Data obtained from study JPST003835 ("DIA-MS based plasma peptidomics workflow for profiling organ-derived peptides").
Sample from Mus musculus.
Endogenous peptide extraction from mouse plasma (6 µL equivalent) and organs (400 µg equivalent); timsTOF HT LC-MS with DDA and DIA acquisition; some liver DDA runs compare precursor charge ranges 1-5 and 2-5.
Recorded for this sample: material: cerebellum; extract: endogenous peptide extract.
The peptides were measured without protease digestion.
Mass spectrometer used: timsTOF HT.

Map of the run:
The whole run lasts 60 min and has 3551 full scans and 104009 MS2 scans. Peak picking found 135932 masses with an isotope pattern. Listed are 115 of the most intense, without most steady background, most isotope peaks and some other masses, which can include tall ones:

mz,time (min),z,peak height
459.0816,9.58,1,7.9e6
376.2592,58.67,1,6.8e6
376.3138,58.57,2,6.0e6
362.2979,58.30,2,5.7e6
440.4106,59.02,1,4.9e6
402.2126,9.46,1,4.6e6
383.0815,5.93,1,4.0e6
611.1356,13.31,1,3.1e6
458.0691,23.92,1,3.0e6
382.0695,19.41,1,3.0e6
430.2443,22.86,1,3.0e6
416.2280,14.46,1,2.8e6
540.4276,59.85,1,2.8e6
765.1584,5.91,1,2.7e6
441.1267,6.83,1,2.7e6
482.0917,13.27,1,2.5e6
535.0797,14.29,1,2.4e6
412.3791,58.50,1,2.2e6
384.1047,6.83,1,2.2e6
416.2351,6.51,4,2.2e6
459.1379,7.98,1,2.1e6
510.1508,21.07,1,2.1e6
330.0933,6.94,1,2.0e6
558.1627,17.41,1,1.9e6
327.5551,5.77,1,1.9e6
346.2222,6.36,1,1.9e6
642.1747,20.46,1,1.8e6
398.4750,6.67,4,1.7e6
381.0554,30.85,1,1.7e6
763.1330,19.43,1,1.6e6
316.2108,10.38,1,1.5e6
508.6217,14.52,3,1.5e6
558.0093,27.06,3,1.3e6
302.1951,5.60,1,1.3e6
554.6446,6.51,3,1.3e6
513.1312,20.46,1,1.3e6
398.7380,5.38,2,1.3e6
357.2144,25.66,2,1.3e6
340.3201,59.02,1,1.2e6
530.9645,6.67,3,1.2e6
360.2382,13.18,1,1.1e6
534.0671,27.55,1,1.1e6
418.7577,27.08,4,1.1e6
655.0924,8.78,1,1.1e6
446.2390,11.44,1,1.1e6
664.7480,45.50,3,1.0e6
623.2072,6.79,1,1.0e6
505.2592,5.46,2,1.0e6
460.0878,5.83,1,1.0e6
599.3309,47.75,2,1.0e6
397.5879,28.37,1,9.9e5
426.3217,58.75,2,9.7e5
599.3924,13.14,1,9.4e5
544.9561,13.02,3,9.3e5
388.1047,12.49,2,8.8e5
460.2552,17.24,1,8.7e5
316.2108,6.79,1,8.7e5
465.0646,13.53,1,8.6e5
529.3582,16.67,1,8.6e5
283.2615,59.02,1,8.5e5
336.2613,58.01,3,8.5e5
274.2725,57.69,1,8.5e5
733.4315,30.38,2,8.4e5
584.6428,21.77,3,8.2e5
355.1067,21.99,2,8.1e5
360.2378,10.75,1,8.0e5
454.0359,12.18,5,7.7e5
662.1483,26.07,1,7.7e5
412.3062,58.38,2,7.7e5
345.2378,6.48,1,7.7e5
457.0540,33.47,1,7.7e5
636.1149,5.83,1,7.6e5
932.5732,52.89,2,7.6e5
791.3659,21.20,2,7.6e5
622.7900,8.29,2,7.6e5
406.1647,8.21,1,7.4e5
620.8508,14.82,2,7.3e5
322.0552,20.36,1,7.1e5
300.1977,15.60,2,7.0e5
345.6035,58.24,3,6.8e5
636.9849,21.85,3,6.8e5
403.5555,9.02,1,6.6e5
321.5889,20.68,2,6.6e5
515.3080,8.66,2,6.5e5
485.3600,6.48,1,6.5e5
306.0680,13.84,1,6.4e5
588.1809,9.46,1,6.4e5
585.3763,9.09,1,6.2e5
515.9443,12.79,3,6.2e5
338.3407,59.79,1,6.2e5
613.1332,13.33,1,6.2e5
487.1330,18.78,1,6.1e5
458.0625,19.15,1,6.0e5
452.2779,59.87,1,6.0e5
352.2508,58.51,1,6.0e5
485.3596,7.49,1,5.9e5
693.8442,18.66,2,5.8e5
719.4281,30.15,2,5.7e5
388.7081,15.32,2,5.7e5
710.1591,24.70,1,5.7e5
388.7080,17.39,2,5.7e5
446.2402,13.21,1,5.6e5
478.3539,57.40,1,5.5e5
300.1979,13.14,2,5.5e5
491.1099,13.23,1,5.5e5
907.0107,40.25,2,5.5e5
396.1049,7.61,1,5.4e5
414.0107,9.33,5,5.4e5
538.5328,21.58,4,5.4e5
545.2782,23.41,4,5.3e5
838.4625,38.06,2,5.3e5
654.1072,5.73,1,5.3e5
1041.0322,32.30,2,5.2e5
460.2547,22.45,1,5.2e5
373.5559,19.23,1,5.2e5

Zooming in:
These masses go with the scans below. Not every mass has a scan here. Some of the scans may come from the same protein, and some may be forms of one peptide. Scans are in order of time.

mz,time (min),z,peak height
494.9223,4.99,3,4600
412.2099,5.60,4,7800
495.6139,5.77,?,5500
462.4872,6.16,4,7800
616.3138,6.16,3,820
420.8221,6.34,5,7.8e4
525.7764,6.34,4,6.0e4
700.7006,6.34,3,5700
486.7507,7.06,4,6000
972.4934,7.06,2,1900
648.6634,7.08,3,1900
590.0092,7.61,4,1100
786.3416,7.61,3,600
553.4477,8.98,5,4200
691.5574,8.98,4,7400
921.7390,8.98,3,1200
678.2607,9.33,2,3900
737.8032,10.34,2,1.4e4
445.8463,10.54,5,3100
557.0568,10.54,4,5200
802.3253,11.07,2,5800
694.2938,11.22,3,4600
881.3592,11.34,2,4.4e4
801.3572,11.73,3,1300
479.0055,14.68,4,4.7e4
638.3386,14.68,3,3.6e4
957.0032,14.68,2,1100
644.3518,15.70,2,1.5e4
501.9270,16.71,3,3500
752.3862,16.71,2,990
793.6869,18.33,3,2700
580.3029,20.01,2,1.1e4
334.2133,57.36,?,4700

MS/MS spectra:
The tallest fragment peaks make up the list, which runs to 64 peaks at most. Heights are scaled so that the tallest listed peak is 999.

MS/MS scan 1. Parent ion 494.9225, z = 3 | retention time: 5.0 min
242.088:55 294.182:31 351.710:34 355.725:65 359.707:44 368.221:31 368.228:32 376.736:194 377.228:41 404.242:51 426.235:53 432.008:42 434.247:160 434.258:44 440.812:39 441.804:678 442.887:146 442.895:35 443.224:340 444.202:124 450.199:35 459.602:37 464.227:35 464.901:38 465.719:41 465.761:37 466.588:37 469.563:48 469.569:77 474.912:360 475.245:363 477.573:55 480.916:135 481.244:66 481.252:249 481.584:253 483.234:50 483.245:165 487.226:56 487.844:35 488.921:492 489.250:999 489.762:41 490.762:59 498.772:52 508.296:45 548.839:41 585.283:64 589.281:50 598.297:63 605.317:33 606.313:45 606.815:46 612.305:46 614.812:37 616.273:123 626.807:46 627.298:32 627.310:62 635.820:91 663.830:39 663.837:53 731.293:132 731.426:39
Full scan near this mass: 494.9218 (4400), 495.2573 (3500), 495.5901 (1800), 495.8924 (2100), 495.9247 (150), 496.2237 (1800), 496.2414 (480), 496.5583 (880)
Assignments: 489.250 = precursor-NH3+++, 488.921 = precursor-H2O+++, 376.736 = y6++, 434.247 = y7++, 731.293 = b7, 444.202 = b8++, 616.273 = b6, 598.297 = y10-NH3++, 627.310 = y11-NH3++ iso1, 487.226 = b5, 498.772 = y8++, 606.815 = y10++, 626.807 = y11-NH3++, 508.296 = y4-NH3, 489.762 = y8-H2O++, 368.221 = y6-NH3++
Candidate: GRGSEEDRAPRPR, probability 90%

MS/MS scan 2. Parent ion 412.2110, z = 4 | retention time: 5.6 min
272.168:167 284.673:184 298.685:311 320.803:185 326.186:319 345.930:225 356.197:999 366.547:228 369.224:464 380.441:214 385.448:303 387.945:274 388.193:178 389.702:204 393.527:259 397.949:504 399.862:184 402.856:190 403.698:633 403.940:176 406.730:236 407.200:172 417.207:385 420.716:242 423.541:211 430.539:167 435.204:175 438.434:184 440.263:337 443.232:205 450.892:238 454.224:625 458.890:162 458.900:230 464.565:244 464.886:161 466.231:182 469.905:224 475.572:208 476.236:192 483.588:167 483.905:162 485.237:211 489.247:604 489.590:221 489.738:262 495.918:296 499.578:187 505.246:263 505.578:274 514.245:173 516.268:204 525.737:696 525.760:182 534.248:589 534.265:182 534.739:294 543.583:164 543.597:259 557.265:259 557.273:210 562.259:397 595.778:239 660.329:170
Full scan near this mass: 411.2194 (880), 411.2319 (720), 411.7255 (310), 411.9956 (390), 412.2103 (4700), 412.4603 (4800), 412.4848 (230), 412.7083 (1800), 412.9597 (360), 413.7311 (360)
Assignments: 356.197 = y6++, 525.737 = b9++, 403.698 = b7++, 369.224 = y3, 440.263 = y4, 298.685 = y5++, 557.265 = y10++, 420.716 = y7++, 485.237 = y8++, 516.268 = b4-NH3, 476.236 = y8-H2O++, 402.856 = b10+++, 660.329 = b6-NH3, 272.168 = y2, 458.890 = b12+++
Candidate: YRGRGSEEDRAPRP, probability 99%

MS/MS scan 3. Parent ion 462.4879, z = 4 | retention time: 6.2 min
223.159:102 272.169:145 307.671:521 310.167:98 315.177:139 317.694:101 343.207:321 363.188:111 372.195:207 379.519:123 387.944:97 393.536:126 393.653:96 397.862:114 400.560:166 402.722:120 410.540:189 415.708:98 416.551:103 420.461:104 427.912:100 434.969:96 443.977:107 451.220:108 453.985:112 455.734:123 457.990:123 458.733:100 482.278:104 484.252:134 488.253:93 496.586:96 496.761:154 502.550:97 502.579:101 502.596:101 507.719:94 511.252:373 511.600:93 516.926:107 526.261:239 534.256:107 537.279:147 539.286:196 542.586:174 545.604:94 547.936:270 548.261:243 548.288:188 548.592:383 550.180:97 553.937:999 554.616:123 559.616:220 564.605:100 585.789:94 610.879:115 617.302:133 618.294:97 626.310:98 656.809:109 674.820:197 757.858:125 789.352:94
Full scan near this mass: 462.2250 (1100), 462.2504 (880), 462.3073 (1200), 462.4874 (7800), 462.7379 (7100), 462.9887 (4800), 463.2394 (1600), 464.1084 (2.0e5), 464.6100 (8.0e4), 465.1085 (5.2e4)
Assignments: 307.671 = y5++, 343.207 = y3, 559.616 = y14+++, 372.195 = y6++, 674.820 = b12++, 410.540 = y11+++, 272.169 = y2, 617.302 = b11++, 457.990 = precursor-H2O++++, 363.188 = y6-H2O++, 516.926 = y13+++, 482.278 = y4-NH3, 387.944 = y13++++, 488.253 = b9++
Candidate: GLQYRGRGSEEDRAPR, probability 99%

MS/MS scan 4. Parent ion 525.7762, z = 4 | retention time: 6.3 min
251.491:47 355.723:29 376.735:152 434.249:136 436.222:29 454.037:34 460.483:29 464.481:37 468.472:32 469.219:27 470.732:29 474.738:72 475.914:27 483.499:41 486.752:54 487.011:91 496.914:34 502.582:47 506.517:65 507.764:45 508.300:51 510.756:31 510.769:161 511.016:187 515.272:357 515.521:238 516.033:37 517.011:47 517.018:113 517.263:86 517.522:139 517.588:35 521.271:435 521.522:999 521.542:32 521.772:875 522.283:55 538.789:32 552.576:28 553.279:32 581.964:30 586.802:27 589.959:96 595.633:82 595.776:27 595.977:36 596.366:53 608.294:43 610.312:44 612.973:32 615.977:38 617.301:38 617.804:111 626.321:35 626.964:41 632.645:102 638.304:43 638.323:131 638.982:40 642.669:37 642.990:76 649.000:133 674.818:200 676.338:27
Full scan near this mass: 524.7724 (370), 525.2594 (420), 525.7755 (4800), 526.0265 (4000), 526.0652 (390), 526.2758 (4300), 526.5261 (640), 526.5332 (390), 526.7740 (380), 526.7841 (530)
Compared with scan 3, the neutral mass is about 253.15 Da heavier. Shared peaks include that scan's b11++ and b12++. Moved by the same mass, divided by the ion's charge: scan 3's y3 to 596.366 (y5 here), y5++ to 434.249 (y7++ here).
Assignments: 521.522 = precursor-NH3++++, 521.772 = precursor-NH3++++ iso1, 521.271 = precursor-H2O++++, 674.818 = b12++, 376.735 = y6++, 434.249 = y7++, 596.366 = y5, 508.300 = y4-NH3, 251.491 = y6+++, 610.312 = b16+++, 608.294 = b11-H2O++, 617.301 = b11++, 642.669 = b17+++, 626.321 = y11-H2O++, 436.222 = b8-NH3++, 475.914 = y12+++
Candidate: GLQYRGRGSEEDRAPRPR, probability 90%

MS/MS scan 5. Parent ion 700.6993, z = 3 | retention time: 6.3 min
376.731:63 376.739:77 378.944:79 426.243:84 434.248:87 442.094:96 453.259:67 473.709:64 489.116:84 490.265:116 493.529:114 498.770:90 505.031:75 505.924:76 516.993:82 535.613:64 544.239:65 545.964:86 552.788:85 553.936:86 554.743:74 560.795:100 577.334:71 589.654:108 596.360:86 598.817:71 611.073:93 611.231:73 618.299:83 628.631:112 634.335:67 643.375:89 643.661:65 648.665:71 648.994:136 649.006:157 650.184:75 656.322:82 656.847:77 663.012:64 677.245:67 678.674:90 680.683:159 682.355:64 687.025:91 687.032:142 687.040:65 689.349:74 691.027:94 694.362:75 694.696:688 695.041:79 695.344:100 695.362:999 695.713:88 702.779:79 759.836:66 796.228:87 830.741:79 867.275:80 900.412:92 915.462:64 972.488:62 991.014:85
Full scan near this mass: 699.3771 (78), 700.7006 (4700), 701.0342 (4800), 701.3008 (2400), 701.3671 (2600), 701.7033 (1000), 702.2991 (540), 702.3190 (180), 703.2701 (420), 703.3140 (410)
Same neutral mass as scan 4, in a different charge state and at about the same time. The peaks in common include that scan's y5, y6++ and y7++.
Assignments: 694.696 = precursor-H2O+++, 490.265 = y8-NH3++, 498.770 = y8++, 434.248 = y7++, 596.360 = y5, 552.788 = b10++, 376.739 = y6++
Candidate: GLQYRGRGSEEDRAPRPR, probability 60%

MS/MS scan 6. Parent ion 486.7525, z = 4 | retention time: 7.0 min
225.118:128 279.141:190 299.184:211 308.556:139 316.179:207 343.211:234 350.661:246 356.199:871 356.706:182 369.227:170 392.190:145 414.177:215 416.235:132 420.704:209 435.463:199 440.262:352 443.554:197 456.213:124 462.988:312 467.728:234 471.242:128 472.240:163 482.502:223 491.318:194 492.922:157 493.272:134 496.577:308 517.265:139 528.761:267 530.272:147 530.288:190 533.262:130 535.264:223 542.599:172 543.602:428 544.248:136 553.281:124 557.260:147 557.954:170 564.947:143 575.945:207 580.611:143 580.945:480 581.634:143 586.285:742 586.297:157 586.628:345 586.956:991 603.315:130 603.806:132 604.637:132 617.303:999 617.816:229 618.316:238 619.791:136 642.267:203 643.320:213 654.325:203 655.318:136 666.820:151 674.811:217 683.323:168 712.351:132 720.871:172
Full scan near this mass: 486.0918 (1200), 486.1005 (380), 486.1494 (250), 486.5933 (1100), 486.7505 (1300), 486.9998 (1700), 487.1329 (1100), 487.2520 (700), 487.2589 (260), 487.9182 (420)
Relative to scan 3, this peptide measures about 97.06 Da heavier. Recurring here: scan 3's b11++ and b12++. Moved by the same mass, divided by the ion's charge: that scan's y2 to 369.227 (y3 here), y3 to 440.262 (y4 here), y5++ to 356.199 (y6++ here).
Assignments: 617.303 = b11++, 356.199 = y6++, 440.262 = y4, 528.761 = y9++, 482.502 = precursor-NH3++++, 674.811 = b12++, 369.227 = y3, 557.260 = y10++, 655.318 = y12-NH3++, 416.235 = b7++
Candidate: GLQYRGRGSEEDRAPRP, probability 90%

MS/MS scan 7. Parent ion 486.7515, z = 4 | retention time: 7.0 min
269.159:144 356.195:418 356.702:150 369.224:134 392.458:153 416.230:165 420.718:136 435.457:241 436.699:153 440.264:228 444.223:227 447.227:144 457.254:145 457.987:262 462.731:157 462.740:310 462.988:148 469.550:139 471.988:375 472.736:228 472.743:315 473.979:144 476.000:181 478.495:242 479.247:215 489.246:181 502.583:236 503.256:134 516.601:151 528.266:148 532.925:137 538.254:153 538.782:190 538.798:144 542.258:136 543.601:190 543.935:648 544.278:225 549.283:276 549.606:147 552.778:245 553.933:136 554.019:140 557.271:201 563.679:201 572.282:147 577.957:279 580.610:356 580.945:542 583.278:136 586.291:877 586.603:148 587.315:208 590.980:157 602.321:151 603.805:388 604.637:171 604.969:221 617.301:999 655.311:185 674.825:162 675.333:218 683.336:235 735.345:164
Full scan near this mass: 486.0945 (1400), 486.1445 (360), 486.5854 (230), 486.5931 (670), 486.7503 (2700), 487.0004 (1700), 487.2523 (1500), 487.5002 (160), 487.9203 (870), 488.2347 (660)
The same precursor as scan 6 and at about the same time. Recurring here: scan 6's b7++, b11++, b12++, y3, y4, y6++ and y10++.
Assignments: 617.301 = b11++, 356.195 = y6++, 549.283 = y14+++, 552.778 = b10++, 440.264 = y4, 444.223 = b4-H2O, 544.278 = b10-NH3++, 479.247 = b9-H2O++, 557.271 = y10++, 655.311 = y12-NH3++, 416.230 = b7++, 674.825 = b12++, 420.718 = y7++, 369.224 = y3
Candidate: GLQYRGRGSEEDRAPRP, probability 90%

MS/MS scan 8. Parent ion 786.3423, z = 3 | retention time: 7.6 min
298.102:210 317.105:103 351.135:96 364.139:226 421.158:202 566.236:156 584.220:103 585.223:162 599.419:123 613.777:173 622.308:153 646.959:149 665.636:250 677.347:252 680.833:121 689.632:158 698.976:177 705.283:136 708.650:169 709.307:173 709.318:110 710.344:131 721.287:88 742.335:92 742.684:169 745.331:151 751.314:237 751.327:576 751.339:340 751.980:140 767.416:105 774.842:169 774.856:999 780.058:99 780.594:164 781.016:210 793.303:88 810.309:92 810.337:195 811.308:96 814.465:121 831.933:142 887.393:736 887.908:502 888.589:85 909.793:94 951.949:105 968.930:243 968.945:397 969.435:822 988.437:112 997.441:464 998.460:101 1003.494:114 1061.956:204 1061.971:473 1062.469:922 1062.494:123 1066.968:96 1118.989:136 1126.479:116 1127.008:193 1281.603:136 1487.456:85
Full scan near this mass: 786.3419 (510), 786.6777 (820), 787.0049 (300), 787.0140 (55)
Assignments: 1062.469 = b18++ iso1, 887.393 = b15++, 1061.971 = b18++, 997.441 = b17++, 968.930 = b16++, 364.139 = y3, 421.158 = y4, 1126.479 = b19++, 988.437 = b17-H2O++, 584.220 = y5, 811.308 = y7 iso1, 1066.968 = y18++, 810.309 = y7
Candidate: SHHLAHYRASEEEPEYGEES, probability 90%

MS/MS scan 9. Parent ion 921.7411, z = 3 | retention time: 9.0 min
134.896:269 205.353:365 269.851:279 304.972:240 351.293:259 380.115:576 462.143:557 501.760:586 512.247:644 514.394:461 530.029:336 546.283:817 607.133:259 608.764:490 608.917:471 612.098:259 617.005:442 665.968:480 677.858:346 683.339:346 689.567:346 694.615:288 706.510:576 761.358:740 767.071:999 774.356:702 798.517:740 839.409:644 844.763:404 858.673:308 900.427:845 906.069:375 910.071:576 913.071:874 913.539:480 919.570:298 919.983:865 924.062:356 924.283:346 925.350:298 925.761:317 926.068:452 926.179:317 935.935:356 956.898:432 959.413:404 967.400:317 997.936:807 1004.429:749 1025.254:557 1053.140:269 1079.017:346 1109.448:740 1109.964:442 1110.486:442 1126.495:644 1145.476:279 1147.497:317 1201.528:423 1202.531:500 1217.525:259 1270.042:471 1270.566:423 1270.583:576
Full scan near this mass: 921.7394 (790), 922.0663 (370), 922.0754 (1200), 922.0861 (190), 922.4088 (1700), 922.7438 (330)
Assignments: 546.283 = b5, 1109.448 = y18++, 774.356 = b13++, 512.247 = y4, 1126.495 = b19++, 501.760 = b8++, 608.764 = y10++, 1270.042 = y21++, 1201.528 = y20++, 959.413 = y16++, 683.339 = b6
Candidate: SHHLAHYRASEEEPEYGEESRSY, probability 90%

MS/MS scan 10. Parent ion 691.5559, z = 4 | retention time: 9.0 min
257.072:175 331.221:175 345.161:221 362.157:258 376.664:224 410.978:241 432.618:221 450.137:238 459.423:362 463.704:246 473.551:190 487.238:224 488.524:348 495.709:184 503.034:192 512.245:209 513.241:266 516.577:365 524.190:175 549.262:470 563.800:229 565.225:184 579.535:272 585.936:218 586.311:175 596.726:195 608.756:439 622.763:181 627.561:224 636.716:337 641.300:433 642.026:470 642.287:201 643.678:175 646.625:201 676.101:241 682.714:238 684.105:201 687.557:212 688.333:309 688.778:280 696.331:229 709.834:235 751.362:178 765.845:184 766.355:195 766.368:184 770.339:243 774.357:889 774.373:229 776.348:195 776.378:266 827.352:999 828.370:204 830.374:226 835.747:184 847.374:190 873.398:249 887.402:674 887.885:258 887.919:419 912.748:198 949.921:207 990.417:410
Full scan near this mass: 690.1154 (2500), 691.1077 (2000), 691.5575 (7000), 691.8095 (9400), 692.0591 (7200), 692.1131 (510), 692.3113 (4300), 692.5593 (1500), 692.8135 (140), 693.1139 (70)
Same neutral mass as scan 9, at another charge and at about the same time. Recurring here: that scan's b13++, y4 and y10++.
Assignments: 827.352 = y7, 774.357 = b13++, 887.402 = b15++, 608.756 = y10++, 641.300 = y5, 990.417 = y8, 516.577 = b13+++, 362.157 = b3, 770.339 = y6, 709.834 = b12++, 376.664 = y6-H2O++, 512.245 = y4, 473.551 = b12+++, 495.709 = y8++, 765.845 = b13-NH3++
Candidate: SHHLAHYRASEEEPEYGEESRSY, probability 90%

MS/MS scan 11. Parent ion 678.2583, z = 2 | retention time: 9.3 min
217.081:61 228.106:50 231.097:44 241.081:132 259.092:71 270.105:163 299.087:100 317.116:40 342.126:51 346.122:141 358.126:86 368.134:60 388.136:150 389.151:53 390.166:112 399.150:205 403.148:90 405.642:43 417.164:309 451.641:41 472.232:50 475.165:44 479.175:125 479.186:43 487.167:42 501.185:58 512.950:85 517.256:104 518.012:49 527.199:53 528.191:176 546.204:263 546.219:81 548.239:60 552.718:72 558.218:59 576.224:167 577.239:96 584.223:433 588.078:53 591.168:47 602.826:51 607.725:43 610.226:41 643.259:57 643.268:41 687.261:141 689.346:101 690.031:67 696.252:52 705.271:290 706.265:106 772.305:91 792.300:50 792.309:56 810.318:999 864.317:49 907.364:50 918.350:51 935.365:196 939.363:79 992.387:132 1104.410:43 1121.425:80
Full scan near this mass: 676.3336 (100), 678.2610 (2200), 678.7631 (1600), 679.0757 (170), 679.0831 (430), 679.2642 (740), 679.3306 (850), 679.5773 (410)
Assignments: 810.318 = y7, 584.223 = y5, 417.164 = b4, 705.271 = internal PEYGEE, 546.204 = b5, 399.150 = b4-H2O, 935.365 = b8, 528.191 = b5-H2O, 270.105 = b3-H2O, 388.136 = internal EEE, 346.122 = y3-H2O, 241.081 = internal EE-H2O, 992.387 = b9, 479.175 = internal EYGE, 390.166 = internal PEY, 772.305 = b7, 403.148 = y4-H2O, 1121.425 = b10, 939.363 = y8, 259.092 = internal EE, 217.081 = y2-H2O, 643.259 = b6, 792.309 = y7-H2O, 231.097 = internal EE-CO, 475.165 = internal SEEE
Candidate: ASEEEPEYGEES, probability 99%

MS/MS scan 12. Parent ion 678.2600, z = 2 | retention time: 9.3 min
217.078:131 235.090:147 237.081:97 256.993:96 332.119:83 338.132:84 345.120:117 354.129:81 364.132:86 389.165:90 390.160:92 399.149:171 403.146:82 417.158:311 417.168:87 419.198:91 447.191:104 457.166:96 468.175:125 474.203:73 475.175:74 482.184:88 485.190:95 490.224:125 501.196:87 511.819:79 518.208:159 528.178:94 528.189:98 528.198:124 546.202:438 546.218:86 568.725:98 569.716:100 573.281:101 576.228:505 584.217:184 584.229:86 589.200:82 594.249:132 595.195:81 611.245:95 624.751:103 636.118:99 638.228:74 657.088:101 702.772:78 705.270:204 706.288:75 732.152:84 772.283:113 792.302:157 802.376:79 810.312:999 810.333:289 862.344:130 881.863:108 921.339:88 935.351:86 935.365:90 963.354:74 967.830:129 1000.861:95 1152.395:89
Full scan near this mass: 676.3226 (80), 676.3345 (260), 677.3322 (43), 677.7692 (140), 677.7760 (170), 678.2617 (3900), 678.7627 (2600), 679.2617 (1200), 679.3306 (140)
The same precursor as scan 11 and at about the same time. The peaks in common include scan 11's b4, b5, b8, y5 and y7.
Assignments: 810.312 = y7, 576.228 = internal PEYGE, 546.202 = b5, 417.158 = b4, 705.270 = internal PEYGEE, 584.217 = y5, 399.149 = b4-H2O, 518.208 = a5, 792.302 = y7-H2O, 235.090 = y2, 217.078 = y2-H2O, 528.189 = b5-H2O, 389.165 = a4, 935.365 = b8, 921.339 = y8-H2O, 364.132 = y3, 403.146 = y4-H2O
Candidate: ASEEEPEYGEES, probability 99%

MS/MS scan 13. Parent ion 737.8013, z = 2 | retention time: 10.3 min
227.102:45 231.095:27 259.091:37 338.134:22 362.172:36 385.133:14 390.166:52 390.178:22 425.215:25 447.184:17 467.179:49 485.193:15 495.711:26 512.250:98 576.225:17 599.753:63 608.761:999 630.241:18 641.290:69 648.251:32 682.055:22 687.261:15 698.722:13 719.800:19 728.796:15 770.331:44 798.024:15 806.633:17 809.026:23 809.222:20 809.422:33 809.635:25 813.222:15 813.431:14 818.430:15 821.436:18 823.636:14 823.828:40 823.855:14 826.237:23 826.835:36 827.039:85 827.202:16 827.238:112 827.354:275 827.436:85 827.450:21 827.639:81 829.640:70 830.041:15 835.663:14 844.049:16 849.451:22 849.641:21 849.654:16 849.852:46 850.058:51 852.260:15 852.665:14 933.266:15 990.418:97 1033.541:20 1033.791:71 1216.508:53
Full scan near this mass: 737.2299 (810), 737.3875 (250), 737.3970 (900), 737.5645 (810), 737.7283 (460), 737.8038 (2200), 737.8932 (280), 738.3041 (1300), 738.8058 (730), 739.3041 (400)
Relative to scan 10, the neutral mass is about 1288.61 Da lighter. The peaks in common include that scan's y4, y5, y6, y7, y8, y8++ and y10++.
Assignments: 608.761 = y10++, 827.354 = y7, 512.250 = y4, 990.418 = y8, 641.290 = y5, 599.753 = y10-H2O++, 1216.508 = y10, 390.166 = internal PEY, 467.179 = b4-H2O, 227.102 = internal EP, 770.331 = y6, 259.091 = b2, 648.251 = b5, 231.095 = a2, 495.711 = y8++, 425.215 = y3, 338.134 = b3-H2O, 630.241 = b5-H2O, 447.184 = internal PEYG, 687.261 = b6-H2O, 728.796 = precursor-H2O++, 485.193 = b4
Candidate: EEPEYGEESRSY, probability 99%

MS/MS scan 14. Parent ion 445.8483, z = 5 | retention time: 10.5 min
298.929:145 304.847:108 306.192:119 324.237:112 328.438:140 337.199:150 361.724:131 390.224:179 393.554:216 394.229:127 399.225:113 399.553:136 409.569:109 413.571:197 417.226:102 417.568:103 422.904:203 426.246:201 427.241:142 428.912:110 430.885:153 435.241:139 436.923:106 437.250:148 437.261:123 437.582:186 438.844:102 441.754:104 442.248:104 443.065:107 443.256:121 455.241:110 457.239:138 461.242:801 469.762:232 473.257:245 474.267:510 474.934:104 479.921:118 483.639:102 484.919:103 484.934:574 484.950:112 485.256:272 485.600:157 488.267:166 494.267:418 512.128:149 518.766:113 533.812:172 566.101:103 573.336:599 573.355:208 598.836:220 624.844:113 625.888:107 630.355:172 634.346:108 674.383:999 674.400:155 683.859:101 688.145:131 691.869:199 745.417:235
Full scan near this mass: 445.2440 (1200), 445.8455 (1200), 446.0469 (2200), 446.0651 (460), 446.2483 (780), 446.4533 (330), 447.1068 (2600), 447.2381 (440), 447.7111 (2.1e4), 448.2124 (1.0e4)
Assignments: 674.383 = y6, 461.242 = b12+++, 573.336 = y5, 474.267 = y4, 494.267 = b13+++, 745.417 = y7, 469.762 = b8++, 422.904 = b11+++, 426.246 = b7++, 533.812 = b9++, 457.239 = y4-NH3, 361.724 = b6++, 399.225 = b10+++, 624.844 = b11-H2O++, 442.248 = precursor-H2O^5
Candidate: RRPSPKESKEADVATVRLGE, probability 99%

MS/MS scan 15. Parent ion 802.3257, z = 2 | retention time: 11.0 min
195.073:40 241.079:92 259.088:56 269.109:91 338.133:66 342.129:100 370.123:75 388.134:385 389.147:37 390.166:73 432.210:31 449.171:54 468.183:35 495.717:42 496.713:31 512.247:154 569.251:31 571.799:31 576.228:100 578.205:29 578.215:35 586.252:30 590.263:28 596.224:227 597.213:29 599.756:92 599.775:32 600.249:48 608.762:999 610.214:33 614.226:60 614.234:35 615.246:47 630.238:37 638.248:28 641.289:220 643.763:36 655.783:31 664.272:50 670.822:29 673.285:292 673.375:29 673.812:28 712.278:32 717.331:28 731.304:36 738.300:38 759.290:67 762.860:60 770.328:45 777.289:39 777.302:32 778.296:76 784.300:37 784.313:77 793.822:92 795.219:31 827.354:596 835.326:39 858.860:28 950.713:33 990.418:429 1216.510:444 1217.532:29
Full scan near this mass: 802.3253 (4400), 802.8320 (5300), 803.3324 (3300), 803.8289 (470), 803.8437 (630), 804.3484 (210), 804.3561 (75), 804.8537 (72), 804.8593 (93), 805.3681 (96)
Relative to scan 13, the neutral mass is about 129.05 Da heavier. Recurring here: that scan's y4, y5, y6, y7, y8, y8++, y10 and y10++. Moved by the same mass: that scan's b4 to 614.234 (b5 here), b5 to 777.289 (b6 here).
Assignments: 608.762 = y10++, 827.354 = y7, 1216.510 = y10, 990.418 = y8, 388.134 = b3, 673.285 = y11++, 596.224 = b5-H2O, 641.289 = y5, 512.247 = y4, 576.228 = internal PEYGE, 599.756 = y10-H2O++, 793.822 = precursor-NH3++, 241.079 = b2-H2O, 269.109 = y2, 370.123 = b3-H2O, 390.166 = internal PEY, 759.290 = b6-H2O, 259.088 = b2, 664.272 = y11-H2O++, 600.249 = y10-NH3++, 770.328 = y6, 495.717 = y8++, 777.289 = b6, 614.234 = b5
Candidate: EEEPEYGEESRSY, probability 99%

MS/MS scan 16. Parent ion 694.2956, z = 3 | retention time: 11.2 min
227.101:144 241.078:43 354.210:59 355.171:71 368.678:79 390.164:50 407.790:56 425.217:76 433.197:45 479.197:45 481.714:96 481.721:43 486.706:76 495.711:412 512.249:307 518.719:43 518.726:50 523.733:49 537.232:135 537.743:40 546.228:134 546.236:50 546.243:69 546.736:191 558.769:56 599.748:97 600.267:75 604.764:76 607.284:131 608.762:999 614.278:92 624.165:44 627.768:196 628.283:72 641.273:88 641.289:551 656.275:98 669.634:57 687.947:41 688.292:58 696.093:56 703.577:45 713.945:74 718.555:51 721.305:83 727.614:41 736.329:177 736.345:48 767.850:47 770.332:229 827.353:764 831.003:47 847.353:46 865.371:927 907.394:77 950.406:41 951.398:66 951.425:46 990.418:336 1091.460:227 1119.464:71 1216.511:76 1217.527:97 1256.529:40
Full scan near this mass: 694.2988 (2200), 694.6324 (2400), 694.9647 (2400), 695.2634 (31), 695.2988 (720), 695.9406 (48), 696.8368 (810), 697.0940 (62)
Relative to scan 15, this peptide measures about 477.23 Da heavier. Recurring here: scan 15's y4, y5, y6, y7, y8, y8++, y10 and y10++. Shifted by that mass: scan 15's b2 to 736.329 (b6 here), b3 to 865.371 (b7 here), b5 to 1091.460 (b9 here).
Assignments: 608.762 = y10++, 865.371 = b7, 827.353 = y7, 641.289 = y5, 495.711 = y8++, 990.418 = y8, 512.249 = y4, 770.332 = y6, 1091.460 = b9, 627.768 = b10++, 736.329 = b6, 227.101 = internal EP, 537.232 = b9-H2O++, 607.284 = b5, 656.275 = b11++, 599.748 = y10-H2O++, 481.714 = b8++, 486.706 = y8-H2O++, 1216.511 = y10, 425.217 = y3, 1119.464 = y9, 688.292 = precursor-H2O+++, 390.164 = internal PEY, 546.236 = b9++, 847.353 = b7-H2O, 950.406 = b16++
Candidate: YRASEEEPEYGEESRSY, probability 99%

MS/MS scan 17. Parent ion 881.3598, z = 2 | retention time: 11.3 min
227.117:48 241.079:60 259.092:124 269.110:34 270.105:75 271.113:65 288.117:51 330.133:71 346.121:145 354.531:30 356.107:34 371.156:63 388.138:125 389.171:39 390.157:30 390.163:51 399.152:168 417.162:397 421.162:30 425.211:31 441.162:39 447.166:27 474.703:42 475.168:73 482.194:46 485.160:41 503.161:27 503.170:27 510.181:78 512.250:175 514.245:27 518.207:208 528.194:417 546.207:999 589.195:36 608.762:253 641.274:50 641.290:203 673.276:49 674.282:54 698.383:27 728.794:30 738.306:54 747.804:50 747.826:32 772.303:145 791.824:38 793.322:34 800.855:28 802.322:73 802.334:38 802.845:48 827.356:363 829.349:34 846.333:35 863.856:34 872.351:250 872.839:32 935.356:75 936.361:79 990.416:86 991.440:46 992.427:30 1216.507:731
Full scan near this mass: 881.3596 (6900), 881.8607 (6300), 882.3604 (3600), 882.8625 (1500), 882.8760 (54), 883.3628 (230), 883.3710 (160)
Relative to scan 15, the neutral mass is about 158.07 Da heavier. Shared peaks include scan 15's y2, y4, y5, y7, y8, y10, y10++ and y11++. Shifted by that mass: scan 15's b2 to 417.162 (b4 here), b3 to 546.207 (b5 here), b5 to 772.303 (b7 here), b6 to 935.356 (b8 here).
Assignments: 546.207 = b5, 1216.507 = y10, 528.194 = b5-H2O, 417.162 = b4, 827.356 = y7, 608.762 = y10++, 872.351 = precursor-H2O++, 518.207 = a5, 641.290 = y5, 512.250 = y4, 399.152 = b4-H2O, 772.303 = b7, 346.121 = internal SEE, 388.138 = internal EEE, 259.092 = internal EE, 990.416 = y8, 936.361 = b8 iso1, 270.105 = b3-H2O, 935.356 = b8, 475.168 = internal SEEE, 802.322 = y13++, 738.306 = b13-H2O++, 390.163 = internal PEY, 288.117 = b3, 673.276 = y11++, 269.110 = y2, 793.322 = y13-H2O++, 872.839 = precursor-NH3++, 425.211 = y3, 728.794 = y12-H2O++
Candidate: ASEEEPEYGEESRSY, probability 99%

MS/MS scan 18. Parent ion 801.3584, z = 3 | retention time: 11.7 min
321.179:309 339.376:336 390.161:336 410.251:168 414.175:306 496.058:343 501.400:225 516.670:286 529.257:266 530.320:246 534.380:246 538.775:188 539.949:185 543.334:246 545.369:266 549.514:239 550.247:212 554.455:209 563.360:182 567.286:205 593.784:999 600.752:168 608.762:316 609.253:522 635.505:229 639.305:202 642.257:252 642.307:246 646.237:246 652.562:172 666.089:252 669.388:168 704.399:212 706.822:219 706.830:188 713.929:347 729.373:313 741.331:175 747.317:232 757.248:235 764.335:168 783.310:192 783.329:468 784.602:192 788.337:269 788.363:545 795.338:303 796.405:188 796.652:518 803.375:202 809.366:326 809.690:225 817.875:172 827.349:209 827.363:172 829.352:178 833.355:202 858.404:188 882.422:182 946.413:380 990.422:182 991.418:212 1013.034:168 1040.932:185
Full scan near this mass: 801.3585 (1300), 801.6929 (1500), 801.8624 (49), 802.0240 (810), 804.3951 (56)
Relative to scan 16, the neutral mass is about 321.19 Da heavier. The peaks in common include that scan's y7, y8 and y10++. Shifted by that mass, divided by the ion's charge: scan 16's b8++ to 642.307 (b11++ here), b9++ to 706.822 (b12++ here), b10++ to 788.363 (b13++ here).
Assignments: 593.784 = b10++, 788.363 = b13++, 608.762 = y10++, 321.179 = b5++, 414.175 = y7++, 795.338 = precursor-H2O+++, 529.257 = b9++, 642.307 = b11++, 706.822 = b12++, 991.418 = y8 iso1, 827.349 = y7, 1040.932 = y17++, 990.422 = y8
Candidate: LAHYRASEEEPEYGEESRSY, probability 90%

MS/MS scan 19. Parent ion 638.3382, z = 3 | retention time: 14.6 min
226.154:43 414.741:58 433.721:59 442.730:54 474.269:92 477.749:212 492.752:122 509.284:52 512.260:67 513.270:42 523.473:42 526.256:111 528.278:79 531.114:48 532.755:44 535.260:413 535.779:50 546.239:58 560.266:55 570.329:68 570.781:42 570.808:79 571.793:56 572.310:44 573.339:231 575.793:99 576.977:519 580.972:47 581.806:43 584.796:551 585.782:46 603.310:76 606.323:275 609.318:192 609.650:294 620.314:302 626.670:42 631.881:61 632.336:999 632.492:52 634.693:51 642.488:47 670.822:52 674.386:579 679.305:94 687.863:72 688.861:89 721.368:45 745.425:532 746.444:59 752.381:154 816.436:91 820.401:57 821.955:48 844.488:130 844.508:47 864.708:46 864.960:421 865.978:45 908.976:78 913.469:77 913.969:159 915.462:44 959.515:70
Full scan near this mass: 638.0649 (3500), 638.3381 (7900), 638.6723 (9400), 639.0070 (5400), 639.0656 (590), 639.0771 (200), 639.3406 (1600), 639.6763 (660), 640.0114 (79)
Compared with scan 14, the neutral mass is about 312.21 Da lighter. The peaks in common include scan 14's y4, y5, y6 and y7.
Assignments: 632.336 = precursor-H2O+++, 674.386 = y6, 584.796 = b11++, 745.425 = y7, 576.977 = y16+++, 864.960 = y16++, 535.260 = b10++, 620.314 = b12++, 573.339 = y5, 477.749 = b9++, 752.381 = y14++, 844.488 = y8, 526.256 = b10-H2O++, 575.793 = b11-H2O++, 474.269 = y4, 816.436 = y15++, 687.863 = y13++, 959.515 = y9, 570.329 = internal PKESK, 433.721 = b8-NH3++, 571.793 = y11-NH3++, 226.154 = internal PK
Candidate: PSPKESKEADVATVRLGE, probability 99%

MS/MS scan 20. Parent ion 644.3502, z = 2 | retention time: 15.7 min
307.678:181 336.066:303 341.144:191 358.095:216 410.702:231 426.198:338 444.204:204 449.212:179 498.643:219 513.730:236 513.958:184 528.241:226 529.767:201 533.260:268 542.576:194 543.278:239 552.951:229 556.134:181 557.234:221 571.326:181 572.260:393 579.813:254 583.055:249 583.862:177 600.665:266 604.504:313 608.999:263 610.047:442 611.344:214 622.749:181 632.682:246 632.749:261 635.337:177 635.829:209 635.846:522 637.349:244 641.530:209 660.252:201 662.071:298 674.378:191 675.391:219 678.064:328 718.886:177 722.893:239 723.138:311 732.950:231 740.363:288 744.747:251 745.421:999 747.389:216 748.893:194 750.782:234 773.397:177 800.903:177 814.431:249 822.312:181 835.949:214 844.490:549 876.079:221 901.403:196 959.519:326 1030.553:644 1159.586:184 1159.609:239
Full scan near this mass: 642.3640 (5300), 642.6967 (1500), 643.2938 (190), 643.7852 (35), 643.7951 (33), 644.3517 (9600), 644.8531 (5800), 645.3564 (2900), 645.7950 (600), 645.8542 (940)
Against scan 19, this peptide measures about 625.31 Da lighter. Recurring here: scan 19's y6, y7, y8 and y9.
Assignments: 745.421 = y7, 1030.553 = y10, 844.490 = y8, 426.198 = b4-H2O, 959.519 = y9, 814.431 = b8, 543.278 = b5, 444.204 = b4, 674.378 = y6, 1159.586 = y11
Candidate: KEADVATVRLGE, probability 99%

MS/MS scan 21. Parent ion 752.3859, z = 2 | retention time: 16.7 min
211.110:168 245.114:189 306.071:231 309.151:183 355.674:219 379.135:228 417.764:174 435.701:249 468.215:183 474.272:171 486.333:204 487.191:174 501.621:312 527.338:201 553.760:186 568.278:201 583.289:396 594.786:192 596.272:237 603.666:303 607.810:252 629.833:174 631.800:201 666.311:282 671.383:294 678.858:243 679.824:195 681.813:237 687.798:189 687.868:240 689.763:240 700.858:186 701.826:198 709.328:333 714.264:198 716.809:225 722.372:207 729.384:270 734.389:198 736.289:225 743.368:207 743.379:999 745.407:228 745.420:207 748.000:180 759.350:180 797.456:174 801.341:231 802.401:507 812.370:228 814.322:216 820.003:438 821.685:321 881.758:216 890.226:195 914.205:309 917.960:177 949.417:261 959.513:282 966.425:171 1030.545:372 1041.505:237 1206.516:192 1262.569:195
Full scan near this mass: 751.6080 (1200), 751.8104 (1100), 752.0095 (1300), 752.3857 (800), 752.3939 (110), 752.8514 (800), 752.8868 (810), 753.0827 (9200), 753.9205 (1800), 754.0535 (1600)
Relative to scan 20, the neutral mass is about 216.07 Da heavier. Recurring here: scan 20's y7, y9 and y10. Moved by the same mass: that scan's b5 to 759.350 (b7 here).
Assignments: 743.379 = precursor-H2O++, 1030.545 = y10, 959.513 = y9, 678.858 = b13++, 687.868 = y13++, 812.370 = b8-H2O, 745.420 = y7, 759.350 = b7, 474.272 = y4
Candidate: ESKEADVATVRLGE, probability 90%

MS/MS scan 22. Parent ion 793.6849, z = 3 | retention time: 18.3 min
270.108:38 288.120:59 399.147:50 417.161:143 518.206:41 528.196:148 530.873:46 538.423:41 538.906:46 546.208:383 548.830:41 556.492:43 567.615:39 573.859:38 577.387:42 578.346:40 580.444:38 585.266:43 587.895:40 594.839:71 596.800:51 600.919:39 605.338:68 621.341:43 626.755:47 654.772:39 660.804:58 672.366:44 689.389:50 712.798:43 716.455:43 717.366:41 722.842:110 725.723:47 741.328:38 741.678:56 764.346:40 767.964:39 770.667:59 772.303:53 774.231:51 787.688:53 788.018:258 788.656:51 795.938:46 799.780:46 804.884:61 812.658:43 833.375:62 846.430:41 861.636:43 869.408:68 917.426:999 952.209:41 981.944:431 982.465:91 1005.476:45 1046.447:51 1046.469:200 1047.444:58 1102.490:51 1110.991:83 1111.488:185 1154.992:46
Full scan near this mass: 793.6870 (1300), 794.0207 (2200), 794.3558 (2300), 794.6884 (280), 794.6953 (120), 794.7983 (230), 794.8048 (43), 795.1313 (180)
Against scan 17, the neutral mass is about 617.33 Da heavier. Recurring here: scan 17's b3, b4, b5 and b7. Shifted by that mass, divided by the ion's charge: that scan's y10++ to 917.426 (y15++ here), y11++ to 981.944 (y16++ here), y13++ to 1110.991 (y18++ here).
Assignments: 917.426 = y15++, 981.944 = y16++, 546.208 = b5, 788.018 = precursor-NH3+++, 1046.469 = y17++, 1111.488 = y18++ iso1, 528.196 = b5-H2O, 417.161 = b4, 722.842 = y12++, 1110.991 = y18++, 869.408 = y7-NH3, 288.120 = b3, 787.688 = precursor-H2O+++, 772.303 = b7, 1102.490 = y18-NH3++, 399.147 = b4-H2O, 270.108 = b3-H2O
Candidate: ASEEEPEYGEESRSYRGLQY, probability 90%

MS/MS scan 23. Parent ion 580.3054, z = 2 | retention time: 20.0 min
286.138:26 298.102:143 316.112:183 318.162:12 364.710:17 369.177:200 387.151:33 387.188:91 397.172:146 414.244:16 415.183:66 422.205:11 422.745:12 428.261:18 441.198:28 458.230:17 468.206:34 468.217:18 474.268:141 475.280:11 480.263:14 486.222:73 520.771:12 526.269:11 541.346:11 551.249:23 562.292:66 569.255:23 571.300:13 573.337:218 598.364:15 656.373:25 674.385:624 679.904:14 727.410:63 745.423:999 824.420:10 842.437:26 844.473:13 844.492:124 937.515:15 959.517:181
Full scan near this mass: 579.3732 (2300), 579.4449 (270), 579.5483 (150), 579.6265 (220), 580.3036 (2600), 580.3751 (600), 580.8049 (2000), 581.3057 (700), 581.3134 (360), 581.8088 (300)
Compared with scan 20, this peptide measures about 128.09 Da lighter. Shared peaks include that scan's y6, y7, y8 and y9. Moved by the same mass: that scan's b4 to 316.112 (b3 here), b5 to 415.183 (b4 here).
Assignments: 745.423 = y7, 674.385 = y6, 573.337 = y5, 316.112 = b3, 959.517 = y9, 397.172 = b4-H2O, 298.102 = b3-H2O, 474.268 = y4, 844.492 = y8, 387.188 = a4, 486.222 = b5, 415.183 = b4, 727.410 = y7-H2O, 468.206 = b5-H2O, 286.138 = internal ADV, 842.437 = b8, 656.373 = y6-H2O, 569.255 = b6-H2O, 428.261 = internal ATVR, 937.515 = b9-H2O, 480.263 = y9++, 571.300 = precursor-H2O++, 422.745 = y8++, 824.420 = b8-H2O
Candidate: EADVATVRLGE, probability 99%

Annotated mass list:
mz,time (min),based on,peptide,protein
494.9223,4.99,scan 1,GRGSEEDRAPRPR,Chgb
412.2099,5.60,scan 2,YRGRGSEEDRAPRP,Chgb
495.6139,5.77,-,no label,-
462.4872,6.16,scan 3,GLQYRGRGSEEDRAPR,Chgb
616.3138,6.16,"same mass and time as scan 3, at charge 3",GLQYRGRGSEEDRAPR,Chgb
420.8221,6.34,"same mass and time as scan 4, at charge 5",GLQYRGRGSEEDRAPRPR,Chgb
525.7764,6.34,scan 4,GLQYRGRGSEEDRAPRPR,Chgb
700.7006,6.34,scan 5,GLQYRGRGSEEDRAPRPR (uncertain),"Chgb, if the peptide is right"
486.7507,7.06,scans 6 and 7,GLQYRGRGSEEDRAPRP,Chgb
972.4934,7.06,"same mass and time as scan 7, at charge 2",GLQYRGRGSEEDRAPRP,Chgb
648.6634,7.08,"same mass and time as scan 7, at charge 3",GLQYRGRGSEEDRAPRP,Chgb
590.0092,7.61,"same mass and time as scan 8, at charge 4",SHHLAHYRASEEEPEYGEES,Chgb
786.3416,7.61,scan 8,SHHLAHYRASEEEPEYGEES,Chgb
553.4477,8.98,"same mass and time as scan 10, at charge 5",SHHLAHYRASEEEPEYGEESRSY,Chgb
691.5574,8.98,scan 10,SHHLAHYRASEEEPEYGEESRSY,Chgb
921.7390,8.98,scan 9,SHHLAHYRASEEEPEYGEESRSY,Chgb
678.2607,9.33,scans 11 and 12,ASEEEPEYGEES,Chgb
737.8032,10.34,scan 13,EEPEYGEESRSY,Chgb
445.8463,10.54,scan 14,RRPSPKESKEADVATVRLGE,Chgb
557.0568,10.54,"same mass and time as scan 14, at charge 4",RRPSPKESKEADVATVRLGE,Chgb
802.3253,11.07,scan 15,EEEPEYGEESRSY,Chgb
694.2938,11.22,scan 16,YRASEEEPEYGEESRSY,Chgb
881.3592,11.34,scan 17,ASEEEPEYGEESRSY,Chgb
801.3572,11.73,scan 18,LAHYRASEEEPEYGEESRSY,Chgb
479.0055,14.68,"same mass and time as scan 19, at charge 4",PSPKESKEADVATVRLGE,Chgb
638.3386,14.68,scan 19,PSPKESKEADVATVRLGE,Chgb
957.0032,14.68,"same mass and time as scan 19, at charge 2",PSPKESKEADVATVRLGE,Chgb
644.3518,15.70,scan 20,KEADVATVRLGE,Chgb
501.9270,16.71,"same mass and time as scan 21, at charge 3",ESKEADVATVRLGE,Chgb
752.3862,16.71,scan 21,ESKEADVATVRLGE,Chgb
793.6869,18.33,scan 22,ASEEEPEYGEESRSYRGLQY,Chgb
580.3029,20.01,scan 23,EADVATVRLGE,Chgb
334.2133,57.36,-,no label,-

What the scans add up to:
- Scans 1, 2, 3, 4, 6, 7, 8, 9, 10, 11, 12, 13, 14, 15, 16, 17, 18, 19, 20, 21, 22 and 23: 19 peptides of Secretogranin-1 (Chgb, P16014). These scans cover residues 311-330 and 333-374 of its 677 residues. Scan 5 may belong here too.